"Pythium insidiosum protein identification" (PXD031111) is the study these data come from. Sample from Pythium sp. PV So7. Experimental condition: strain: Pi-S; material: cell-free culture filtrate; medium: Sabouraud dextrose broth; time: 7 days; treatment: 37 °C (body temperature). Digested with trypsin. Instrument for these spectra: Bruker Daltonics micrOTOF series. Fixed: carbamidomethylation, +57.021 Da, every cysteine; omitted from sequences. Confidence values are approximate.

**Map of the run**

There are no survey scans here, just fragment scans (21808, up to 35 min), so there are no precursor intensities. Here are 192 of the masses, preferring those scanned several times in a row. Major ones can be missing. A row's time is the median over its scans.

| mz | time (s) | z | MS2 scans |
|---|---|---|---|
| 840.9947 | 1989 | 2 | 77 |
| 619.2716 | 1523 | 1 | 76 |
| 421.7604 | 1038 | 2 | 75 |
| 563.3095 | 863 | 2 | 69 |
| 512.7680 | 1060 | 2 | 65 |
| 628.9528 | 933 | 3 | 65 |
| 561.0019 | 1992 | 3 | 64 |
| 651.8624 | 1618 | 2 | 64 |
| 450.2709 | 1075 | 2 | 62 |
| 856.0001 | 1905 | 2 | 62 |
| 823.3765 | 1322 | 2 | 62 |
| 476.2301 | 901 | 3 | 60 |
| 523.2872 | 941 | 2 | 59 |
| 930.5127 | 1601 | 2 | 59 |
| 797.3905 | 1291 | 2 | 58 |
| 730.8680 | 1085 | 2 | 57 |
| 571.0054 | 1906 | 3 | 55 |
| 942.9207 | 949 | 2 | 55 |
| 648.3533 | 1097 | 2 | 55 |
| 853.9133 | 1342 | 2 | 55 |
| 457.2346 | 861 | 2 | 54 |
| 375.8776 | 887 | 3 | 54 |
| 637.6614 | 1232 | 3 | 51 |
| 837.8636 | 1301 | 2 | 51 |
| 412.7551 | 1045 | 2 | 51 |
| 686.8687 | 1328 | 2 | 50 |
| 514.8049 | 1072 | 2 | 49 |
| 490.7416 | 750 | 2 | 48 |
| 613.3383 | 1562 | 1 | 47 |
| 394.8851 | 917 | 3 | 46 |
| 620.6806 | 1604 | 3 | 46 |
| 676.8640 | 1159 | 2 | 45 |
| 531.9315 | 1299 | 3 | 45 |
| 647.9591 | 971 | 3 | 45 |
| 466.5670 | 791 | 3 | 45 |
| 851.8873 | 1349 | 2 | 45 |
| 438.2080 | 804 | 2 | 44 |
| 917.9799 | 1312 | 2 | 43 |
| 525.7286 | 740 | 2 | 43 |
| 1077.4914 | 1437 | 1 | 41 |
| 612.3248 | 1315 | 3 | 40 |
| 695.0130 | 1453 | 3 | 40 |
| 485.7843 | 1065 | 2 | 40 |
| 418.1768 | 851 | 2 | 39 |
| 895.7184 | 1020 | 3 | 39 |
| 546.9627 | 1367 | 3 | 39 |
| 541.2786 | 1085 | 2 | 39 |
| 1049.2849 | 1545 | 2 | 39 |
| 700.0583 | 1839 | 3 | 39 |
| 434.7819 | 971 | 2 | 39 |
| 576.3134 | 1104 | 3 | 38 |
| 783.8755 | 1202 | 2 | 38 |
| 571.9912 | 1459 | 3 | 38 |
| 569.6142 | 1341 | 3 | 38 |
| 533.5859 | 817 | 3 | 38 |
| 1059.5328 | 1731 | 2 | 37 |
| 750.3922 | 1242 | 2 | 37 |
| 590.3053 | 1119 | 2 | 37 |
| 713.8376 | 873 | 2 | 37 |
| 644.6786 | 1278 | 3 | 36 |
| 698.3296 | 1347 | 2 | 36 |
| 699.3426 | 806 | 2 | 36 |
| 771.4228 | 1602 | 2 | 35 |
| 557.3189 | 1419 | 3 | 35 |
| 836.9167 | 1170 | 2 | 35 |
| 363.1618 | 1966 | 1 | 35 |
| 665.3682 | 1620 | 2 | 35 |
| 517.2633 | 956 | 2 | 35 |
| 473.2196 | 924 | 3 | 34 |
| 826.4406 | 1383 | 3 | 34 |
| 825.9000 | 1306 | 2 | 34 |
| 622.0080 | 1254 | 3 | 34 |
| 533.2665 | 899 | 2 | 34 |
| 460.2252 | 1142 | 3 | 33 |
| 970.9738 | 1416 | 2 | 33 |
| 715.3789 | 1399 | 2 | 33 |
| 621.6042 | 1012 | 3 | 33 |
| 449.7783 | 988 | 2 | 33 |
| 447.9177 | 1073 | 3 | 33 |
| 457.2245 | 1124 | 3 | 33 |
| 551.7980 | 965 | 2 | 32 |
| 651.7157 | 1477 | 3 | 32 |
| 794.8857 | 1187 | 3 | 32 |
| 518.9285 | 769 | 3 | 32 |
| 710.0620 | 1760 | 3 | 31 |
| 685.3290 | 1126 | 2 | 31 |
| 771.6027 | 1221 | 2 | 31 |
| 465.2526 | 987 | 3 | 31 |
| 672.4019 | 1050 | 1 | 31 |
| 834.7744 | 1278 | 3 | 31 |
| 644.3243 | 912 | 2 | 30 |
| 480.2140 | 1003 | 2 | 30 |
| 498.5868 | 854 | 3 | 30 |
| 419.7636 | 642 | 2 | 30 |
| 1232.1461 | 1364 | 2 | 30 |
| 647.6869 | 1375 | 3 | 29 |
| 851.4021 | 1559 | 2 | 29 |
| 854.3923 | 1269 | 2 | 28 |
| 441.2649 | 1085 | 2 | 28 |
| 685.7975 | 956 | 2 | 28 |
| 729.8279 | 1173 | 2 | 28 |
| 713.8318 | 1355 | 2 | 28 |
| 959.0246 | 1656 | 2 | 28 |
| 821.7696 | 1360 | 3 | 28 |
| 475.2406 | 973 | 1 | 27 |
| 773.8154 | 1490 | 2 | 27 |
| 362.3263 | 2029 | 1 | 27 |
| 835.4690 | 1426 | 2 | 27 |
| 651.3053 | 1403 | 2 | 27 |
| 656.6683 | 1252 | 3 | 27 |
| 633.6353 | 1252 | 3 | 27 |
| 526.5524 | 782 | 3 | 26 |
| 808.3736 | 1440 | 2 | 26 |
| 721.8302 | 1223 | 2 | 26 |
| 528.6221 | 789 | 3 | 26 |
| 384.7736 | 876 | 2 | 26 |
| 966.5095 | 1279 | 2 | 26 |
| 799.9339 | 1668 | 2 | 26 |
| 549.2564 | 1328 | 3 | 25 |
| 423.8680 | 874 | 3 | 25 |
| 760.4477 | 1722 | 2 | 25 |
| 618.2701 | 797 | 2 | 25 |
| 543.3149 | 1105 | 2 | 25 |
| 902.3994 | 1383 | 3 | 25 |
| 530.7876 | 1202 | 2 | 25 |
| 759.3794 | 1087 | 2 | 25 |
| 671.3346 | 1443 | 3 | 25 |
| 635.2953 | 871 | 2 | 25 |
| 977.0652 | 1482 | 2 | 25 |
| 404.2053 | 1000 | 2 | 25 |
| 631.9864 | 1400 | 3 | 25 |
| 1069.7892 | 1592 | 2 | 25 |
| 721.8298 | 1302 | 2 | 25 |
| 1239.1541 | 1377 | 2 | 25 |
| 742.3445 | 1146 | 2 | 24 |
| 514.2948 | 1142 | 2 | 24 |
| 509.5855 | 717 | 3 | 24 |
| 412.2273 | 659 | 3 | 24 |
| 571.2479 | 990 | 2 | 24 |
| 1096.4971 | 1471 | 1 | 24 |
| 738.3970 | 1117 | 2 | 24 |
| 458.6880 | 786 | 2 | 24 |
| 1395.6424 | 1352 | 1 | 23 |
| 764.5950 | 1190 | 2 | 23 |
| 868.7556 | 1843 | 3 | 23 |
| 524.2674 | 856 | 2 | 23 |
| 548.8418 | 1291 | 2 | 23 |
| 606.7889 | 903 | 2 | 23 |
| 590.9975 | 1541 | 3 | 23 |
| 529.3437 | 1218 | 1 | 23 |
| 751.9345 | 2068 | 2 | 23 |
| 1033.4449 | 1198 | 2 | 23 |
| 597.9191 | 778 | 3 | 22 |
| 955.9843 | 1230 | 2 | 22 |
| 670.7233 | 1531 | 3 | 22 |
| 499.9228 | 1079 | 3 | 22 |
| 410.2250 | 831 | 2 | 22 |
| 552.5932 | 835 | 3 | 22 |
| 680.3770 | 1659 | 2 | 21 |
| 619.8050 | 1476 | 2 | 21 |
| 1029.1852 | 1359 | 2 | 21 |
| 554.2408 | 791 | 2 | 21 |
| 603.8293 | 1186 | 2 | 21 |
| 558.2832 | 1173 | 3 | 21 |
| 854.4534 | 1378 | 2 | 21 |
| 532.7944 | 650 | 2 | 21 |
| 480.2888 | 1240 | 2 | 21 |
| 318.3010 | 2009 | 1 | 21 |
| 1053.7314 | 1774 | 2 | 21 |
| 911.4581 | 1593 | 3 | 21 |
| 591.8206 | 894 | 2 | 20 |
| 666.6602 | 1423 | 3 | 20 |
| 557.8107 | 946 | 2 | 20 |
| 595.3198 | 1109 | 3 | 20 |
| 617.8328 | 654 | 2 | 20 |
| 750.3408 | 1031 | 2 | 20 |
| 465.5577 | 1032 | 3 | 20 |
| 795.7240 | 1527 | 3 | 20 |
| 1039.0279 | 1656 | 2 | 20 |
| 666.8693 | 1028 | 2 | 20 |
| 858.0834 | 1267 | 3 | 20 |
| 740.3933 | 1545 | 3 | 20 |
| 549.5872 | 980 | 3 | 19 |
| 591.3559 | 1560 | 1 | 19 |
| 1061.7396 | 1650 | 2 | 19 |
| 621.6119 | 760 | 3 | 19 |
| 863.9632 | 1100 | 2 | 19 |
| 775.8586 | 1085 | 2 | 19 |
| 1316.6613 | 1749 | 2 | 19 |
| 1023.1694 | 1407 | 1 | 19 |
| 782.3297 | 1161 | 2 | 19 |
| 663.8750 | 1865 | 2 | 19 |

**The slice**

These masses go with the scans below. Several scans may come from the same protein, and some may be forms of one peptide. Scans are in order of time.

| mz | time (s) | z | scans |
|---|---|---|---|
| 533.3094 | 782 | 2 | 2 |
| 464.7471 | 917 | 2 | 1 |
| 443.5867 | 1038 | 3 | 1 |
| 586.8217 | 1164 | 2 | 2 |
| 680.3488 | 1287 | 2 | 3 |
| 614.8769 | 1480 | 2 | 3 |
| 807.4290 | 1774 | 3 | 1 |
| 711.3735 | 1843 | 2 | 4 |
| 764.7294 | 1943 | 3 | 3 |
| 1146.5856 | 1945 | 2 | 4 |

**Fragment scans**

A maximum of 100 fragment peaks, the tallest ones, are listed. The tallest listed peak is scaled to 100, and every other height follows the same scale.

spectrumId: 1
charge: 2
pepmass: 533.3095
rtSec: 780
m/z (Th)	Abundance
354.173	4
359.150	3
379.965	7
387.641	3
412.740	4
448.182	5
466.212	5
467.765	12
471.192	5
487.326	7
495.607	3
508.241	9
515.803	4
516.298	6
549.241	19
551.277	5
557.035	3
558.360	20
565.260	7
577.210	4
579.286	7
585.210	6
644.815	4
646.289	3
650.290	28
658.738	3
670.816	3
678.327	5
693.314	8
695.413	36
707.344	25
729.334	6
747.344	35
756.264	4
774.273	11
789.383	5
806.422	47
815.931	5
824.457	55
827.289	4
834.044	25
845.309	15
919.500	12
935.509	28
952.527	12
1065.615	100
Leading candidate: LQEHAQVIK
Confidence in the match: 99%
Identified fragments:
- 824.457: y7
- 806.422: b7
- 695.413: y6
- 935.509: y8-NH3
- 707.344: b6
- 558.360: y5
- 467.765: y8-H2O++
- 952.527: y8
- 919.500: b8
- 579.286: b5
- 487.326: y4
- 789.383: b7-NH3
- 354.173: b6++
- 412.740: y7++

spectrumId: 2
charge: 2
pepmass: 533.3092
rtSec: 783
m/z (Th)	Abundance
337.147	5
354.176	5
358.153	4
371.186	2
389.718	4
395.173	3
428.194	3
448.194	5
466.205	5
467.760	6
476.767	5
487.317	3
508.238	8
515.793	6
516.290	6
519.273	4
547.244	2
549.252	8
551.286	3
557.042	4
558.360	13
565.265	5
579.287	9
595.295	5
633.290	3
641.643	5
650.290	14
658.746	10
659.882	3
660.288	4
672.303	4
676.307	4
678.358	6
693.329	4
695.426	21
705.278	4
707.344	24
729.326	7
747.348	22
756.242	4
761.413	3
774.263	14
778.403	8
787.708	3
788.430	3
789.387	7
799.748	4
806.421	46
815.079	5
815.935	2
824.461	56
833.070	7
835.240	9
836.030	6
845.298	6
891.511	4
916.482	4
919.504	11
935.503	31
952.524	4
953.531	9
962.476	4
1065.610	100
The same precursor as scan 1 and at about the same time. The peaks in common include scan 1's b6++, b7, b8, y4, y5, y6, y7 and y8.
Leading candidate: LQEHAQVIK
Confidence in the match: 99%
Identified fragments:
- 1065.610: p
- 824.461: y7
- 806.421: b7
- 935.503: y8-NH3
- 707.344: b6
- 695.426: y6
- 558.360: y5
- 919.504: b8
- 579.287: b5
- 789.387: b7-NH3
- 467.760: y8-H2O++
- 476.767: y8++
- 466.205: internal QEHA
- 354.176: b6++
- 952.524: y8
- 487.317: y4
- 371.186: b3

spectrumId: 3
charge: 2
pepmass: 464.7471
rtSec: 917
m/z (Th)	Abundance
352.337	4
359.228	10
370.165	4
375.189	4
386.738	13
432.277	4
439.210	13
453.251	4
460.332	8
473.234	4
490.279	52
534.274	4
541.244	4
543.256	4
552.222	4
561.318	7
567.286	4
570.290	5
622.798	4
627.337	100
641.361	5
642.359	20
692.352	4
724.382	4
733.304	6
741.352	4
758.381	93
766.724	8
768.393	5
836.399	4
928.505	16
Leading candidate: AVMHMALR
Confidence in the match: 90%
Identified fragments:
- 627.337: y5
- 758.381: y6
- 490.279: y4
- 439.210: b4
- 741.352: y6-NH3

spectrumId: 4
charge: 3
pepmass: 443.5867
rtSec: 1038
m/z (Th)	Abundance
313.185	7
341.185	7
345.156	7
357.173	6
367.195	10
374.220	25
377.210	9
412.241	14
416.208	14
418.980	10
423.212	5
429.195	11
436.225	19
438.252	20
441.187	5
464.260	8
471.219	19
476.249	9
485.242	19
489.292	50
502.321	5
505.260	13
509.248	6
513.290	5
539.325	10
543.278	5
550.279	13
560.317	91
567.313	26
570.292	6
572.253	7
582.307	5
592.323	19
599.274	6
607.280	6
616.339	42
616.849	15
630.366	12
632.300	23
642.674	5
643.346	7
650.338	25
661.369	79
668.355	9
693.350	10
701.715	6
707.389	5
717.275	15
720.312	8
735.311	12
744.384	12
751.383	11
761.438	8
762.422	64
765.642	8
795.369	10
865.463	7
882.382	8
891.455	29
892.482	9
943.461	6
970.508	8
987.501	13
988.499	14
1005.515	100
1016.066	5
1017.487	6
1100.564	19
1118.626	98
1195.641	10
Leading candidate: PLINETTAWKR
Confidence in the match: 99%
Identified fragments:
- 1005.515: y8
- 560.317: y4
- 661.369: y5
- 762.422: y6
- 489.292: y3
- 616.339: y10++
- 891.455: y7
- 567.313: b5
- 650.338: b6-H2O
- 1100.564: y9-H2O
- 988.499: y8-NH3
- 987.501: y8-H2O
- 550.279: b5-NH3
- 751.383: b7-H2O
- 668.355: b6
- 357.173: internal INE

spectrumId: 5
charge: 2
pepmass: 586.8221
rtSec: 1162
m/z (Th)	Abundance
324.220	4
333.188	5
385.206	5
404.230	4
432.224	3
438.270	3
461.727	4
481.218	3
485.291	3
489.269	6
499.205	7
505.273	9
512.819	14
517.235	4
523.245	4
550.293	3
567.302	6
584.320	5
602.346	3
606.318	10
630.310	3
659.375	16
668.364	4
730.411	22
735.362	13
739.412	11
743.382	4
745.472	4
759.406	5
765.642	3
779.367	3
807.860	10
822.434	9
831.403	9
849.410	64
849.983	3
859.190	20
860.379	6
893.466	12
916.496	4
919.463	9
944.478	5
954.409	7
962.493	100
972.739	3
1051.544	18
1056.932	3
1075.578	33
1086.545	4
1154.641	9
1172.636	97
Against scan 4, this peptide measures about 156.11 Da lighter. The peaks in common include that scan's b6. Shifted by that mass: scan 4's y3 to 333.188 (y2 here), y5 to 505.273 (y4 here), y6 to 606.318 (y5 here), y7 to 735.362 (y6 here), y8 to 849.410 (y7 here).
Leading candidate: PLINETTAWK
Confidence in the match: 99%
Identified fragments:
- 962.493: y8
- 1172.636: p
- 849.410: y7
- 1075.578: y9
- 735.362: y6
- 606.318: y5
- 822.434: b8-H2O
- 505.273: y4
- 831.403: y7-H2O
- 333.188: y2
- 944.478: y8-H2O
- 668.364: b6
- 404.230: y3
- 550.293: b5-NH3
- 438.270: b4

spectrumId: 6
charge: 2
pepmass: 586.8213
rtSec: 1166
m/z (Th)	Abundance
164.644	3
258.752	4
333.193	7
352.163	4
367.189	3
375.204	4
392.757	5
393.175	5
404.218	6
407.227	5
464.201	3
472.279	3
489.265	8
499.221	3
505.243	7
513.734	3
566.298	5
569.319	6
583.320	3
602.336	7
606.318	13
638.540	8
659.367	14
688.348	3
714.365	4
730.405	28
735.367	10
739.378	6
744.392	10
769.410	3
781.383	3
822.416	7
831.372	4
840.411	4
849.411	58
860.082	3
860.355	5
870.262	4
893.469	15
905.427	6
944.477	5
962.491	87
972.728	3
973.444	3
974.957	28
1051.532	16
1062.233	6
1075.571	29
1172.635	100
The same precursor as scan 5 and at about the same time. Recurring here: that scan's y2, y5, y6, y7, y8 and y9.
Leading candidate: PLINETTAWK
Confidence in the match: 99%
Identified fragments:
- 1172.635: p
- 962.491: y8
- 849.411: y7
- 1075.571: y9
- 606.318: y5
- 735.367: y6
- 333.193: y2
- 944.477: y8-H2O
- 769.410: b7

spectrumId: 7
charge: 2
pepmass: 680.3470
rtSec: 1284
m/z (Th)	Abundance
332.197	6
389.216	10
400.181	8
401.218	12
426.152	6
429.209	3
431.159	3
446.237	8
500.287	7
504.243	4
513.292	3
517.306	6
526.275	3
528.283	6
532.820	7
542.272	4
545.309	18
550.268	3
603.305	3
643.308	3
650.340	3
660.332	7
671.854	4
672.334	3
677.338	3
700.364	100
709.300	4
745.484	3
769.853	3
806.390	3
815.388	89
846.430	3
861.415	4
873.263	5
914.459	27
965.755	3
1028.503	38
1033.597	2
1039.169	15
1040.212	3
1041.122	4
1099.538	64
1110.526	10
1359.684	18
Leading candidate: FLANVDPVDVDR
Confidence in the match: 99%
Identified fragments:
- 700.364: y6
- 815.388: y7
- 1099.538: y10
- 1028.503: y9
- 914.459: y8
- 545.309: b5
- 1359.684: p
- 389.216: y3
- 446.237: b4
- 400.181: internal ANVD
- 660.332: b6
- 528.283: b5-NH3
- 332.197: b3
- 504.243: y4
- 550.268: y10++
- 429.209: b4-NH3
- 603.305: y5
- 643.308: b6-NH3

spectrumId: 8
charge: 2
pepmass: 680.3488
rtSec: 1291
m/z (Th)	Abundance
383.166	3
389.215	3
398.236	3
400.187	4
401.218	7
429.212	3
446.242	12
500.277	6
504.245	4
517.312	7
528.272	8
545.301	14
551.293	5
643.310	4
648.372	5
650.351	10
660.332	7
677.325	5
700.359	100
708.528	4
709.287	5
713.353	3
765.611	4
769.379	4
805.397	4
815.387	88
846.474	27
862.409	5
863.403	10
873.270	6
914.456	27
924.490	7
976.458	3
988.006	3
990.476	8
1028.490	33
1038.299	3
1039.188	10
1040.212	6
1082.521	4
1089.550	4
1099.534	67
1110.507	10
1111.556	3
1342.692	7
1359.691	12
Same precursor as scan 7 and at about the same time. The peaks in common include scan 7's b6, y3, y4, y6, y7, y8, y9 and y10.
Leading candidate: FLANVDPVDVDR
Confidence in the match: 99%
Identified fragments:
- 700.359: y6
- 815.387: y7
- 1099.534: y10
- 1028.490: y9
- 914.456: y8
- 545.301: b5
- 446.242: b4
- 1359.691: p
- 528.272: b5-NH3
- 660.332: b6
- 517.312: a5
- 504.245: y4
- 643.310: b6-NH3
- 1082.521: y10-NH3
- 389.215: y3
- 429.212: b4-NH3
- 398.236: internal LANV

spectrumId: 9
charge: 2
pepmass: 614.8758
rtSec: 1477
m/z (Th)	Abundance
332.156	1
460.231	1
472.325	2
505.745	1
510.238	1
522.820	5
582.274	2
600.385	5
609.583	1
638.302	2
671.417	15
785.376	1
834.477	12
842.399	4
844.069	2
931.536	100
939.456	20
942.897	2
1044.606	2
Leading candidate: ALLPYAQALLR
Confidence in the match: 99%
Identified fragments:
- 931.536: y8
- 671.417: y6
- 834.477: y7
- 522.820: y9++
- 600.385: y5
- 472.325: y4
- 1044.606: y9

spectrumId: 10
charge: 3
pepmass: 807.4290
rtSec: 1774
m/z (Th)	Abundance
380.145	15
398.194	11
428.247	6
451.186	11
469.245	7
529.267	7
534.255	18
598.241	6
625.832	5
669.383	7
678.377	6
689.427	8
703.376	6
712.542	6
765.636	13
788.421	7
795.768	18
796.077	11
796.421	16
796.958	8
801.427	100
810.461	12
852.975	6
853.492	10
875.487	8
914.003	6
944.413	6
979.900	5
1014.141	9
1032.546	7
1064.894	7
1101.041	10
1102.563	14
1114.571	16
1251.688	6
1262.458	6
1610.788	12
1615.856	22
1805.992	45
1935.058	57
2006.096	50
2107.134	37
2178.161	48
Leading candidate: QNATAETLDLLFDLADTAELKK
Confidence in the match: 90%
Identified fragments:
- 801.427: p-H2O+++
- 1935.058: y17
- 2006.096: y18
- 2178.161: y20
- 1805.992: y16
- 2107.134: y19
- 796.421: y14++
- 875.487: y8
- 689.427: y6
- 598.241: b6-NH3
- 852.975: y15++
- 625.832: y11++

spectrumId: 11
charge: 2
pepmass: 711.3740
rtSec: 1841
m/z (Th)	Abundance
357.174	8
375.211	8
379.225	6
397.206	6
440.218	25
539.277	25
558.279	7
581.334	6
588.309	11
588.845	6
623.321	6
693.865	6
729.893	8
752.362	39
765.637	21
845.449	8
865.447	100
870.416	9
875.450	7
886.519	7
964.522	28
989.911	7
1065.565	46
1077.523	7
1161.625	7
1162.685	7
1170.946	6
Leading candidate: DIQTVIETFMPK
Confidence in the match: 99%
Identified fragments:
- 865.447: y7
- 1065.565: y9
- 752.362: y6
- 964.522: y8
- 440.218: b4-H2O
- 539.277: b5-H2O
- 588.309: y10-H2O++
- 375.211: y3
- 357.174: b3
- 623.321: y5

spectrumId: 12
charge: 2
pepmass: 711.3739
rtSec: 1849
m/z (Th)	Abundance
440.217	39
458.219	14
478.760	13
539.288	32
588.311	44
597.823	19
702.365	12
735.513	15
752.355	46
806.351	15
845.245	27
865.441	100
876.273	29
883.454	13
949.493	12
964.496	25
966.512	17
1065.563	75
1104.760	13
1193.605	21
Same precursor as scan 11 and at about the same time. Shared peaks include that scan's y6, y7 and y9.
Leading candidate: DIQTVIETFMPK
Confidence in the match: 90%
Identified fragments:
- 865.441: y7
- 1065.563: y9
- 752.355: y6
- 588.311: y10-H2O++
- 964.496: y8
- 1193.605: y10
- 458.219: b4
- 702.365: p-H2O++

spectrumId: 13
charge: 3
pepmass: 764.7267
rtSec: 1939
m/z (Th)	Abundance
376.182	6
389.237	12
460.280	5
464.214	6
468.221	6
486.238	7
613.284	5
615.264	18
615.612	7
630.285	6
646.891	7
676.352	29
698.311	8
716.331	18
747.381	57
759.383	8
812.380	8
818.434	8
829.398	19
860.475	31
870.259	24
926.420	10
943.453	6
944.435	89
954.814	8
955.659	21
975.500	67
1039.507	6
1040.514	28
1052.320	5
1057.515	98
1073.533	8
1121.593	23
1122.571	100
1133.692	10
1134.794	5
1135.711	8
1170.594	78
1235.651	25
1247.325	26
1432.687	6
Leading candidate: QNATAETLDLLFDLADTAELK
Confidence in the match: 99%
Identified fragments:
- 1122.571: y10
- 1057.515: b10
- 944.435: b9
- 1170.594: b11
- 975.500: y9
- 747.381: y7
- 860.475: y8
- 676.352: y6
- 1235.651: y11
- 829.398: b8
- 615.264: b6
- 716.331: b7
- 389.237: y3
- 926.420: b9-H2O
- 812.380: b8-NH3
- 1073.533: y20-H2O++
- 698.311: b7-H2O
- 486.238: b5
- 1039.507: b10-H2O
- 1432.687: b13
- 468.221: b5-H2O
- 460.280: y4

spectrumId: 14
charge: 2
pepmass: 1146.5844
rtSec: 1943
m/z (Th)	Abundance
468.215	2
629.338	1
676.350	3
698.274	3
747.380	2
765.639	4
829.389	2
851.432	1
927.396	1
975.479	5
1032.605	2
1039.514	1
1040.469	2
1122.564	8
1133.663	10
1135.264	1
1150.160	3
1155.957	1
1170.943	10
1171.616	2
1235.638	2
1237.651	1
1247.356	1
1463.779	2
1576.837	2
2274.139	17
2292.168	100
Same neutral mass as scan 13, at another charge and at about the same time. Recurring here: scan 13's b8, y6, y7, y9, y10 and y11.
Leading candidate: QNATAETLDLLFDLADTAELK
Confidence in the match: 90%
Identified fragments:
- 1122.564: y10
- 975.479: y9
- 676.350: y6
- 1463.779: y13
- 468.215: b5-H2O
- 747.380: y7
- 1576.837: y14
- 829.389: b8
- 1040.469: b10-NH3
- 1235.638: y11
- 927.396: b9-NH3
- 1039.514: b10-H2O

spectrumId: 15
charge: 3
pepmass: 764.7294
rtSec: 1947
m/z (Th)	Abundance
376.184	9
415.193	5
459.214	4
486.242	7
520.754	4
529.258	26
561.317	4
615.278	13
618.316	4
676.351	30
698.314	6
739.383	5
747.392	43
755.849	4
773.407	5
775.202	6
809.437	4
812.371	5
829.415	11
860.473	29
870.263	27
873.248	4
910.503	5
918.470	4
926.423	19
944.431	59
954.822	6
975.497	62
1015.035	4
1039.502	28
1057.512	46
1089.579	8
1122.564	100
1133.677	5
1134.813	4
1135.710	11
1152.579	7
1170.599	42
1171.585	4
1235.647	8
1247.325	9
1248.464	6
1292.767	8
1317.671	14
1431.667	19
The same precursor as scan 13 and at about the same time. Shared peaks include scan 13's b10, b11, y6, y7, y8, y9, y10 and y11.
Leading candidate: QNATAETLDLLFDLADTAELK
Confidence in the match: 99%
Identified fragments:
- 1122.564: y10
- 975.497: y9
- 944.431: b9
- 1057.512: b10
- 747.392: y7
- 1170.599: b11
- 676.351: y6
- 860.473: y8
- 1039.502: b10-H2O
- 926.423: b9-H2O
- 1317.671: b12
- 615.278: b6
- 829.415: b8
- 376.184: internal LFD
- 1235.647: y11
- 1152.579: b11-H2O
- 698.314: b7-H2O
- 812.371: b8-NH3
- 415.193: b4
- 561.317: y5

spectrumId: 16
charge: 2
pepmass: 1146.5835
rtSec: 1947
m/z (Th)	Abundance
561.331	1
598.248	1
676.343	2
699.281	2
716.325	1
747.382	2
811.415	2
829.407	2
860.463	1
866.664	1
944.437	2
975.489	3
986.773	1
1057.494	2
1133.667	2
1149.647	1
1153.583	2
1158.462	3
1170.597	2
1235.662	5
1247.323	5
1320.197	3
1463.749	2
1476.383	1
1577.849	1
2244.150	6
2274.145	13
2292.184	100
Same precursor as scan 14 and at about the same time. The peaks in common include that scan's b8, y6, y7, y9, y11 and y13.
Leading candidate: QNATAETLDLLFDLADTAELK
Confidence in the match: 99%
Identified fragments:
- 1235.662: y11
- 975.489: y9
- 747.382: y7
- 829.407: b8
- 1153.583: b11-NH3
- 1463.749: y13
- 1170.597: b11
- 699.281: b7-NH3
- 676.343: y6
- 944.437: b9
- 860.463: y8
- 598.248: b6-NH3
- 561.331: y5
- 716.325: b7

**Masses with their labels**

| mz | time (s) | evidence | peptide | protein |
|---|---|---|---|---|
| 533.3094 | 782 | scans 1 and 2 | LQEHAQVIK | Glucose-6-phosphate isomerase (A0AAD5LV99) |
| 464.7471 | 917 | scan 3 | AVMHMALR | Glucose-6-phosphate isomerase (A0AAD5LV99) |
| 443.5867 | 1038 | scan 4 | PLINETTAWKR | Glucose-6-phosphate isomerase (A0AAD5LV99) |
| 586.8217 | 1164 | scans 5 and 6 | PLINETTAWK | Glucose-6-phosphate isomerase (A0AAD5LV99) |
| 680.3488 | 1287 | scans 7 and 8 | FLANVDPVDVDR | Glucose-6-phosphate isomerase (A0AAD5LV99) |
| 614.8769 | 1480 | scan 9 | ALLPYAQALLR | Glucose-6-phosphate isomerase (A0AAD5LV99) |
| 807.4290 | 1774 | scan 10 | QNATAETLDLLFDLADTAELKK | Glucose-6-phosphate isomerase (A0AAD5LV99) |
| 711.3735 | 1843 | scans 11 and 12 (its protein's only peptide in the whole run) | DIQTVIETFMPK | Serine protease family S33 (A0AAD5Q0W9) (rests on one peptide) |
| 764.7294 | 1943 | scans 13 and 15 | QNATAETLDLLFDLADTAELK | Glucose-6-phosphate isomerase (A0AAD5LV99) |
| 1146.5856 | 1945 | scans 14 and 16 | QNATAETLDLLFDLADTAELK | Glucose-6-phosphate isomerase (A0AAD5LV99) |

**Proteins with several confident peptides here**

- Scans 1, 2, 3, 4, 5, 6, 7, 8, 9, 10, 13, 14, 15 and 16: 8 peptides of Glucose-6-phosphate isomerase (P43SY_000004, A0AAD5LV99, Pythium insidiosum). These scans cover residues 2-21, 53-74, 92-99, 183-194 and 343-353 of its 558 residues.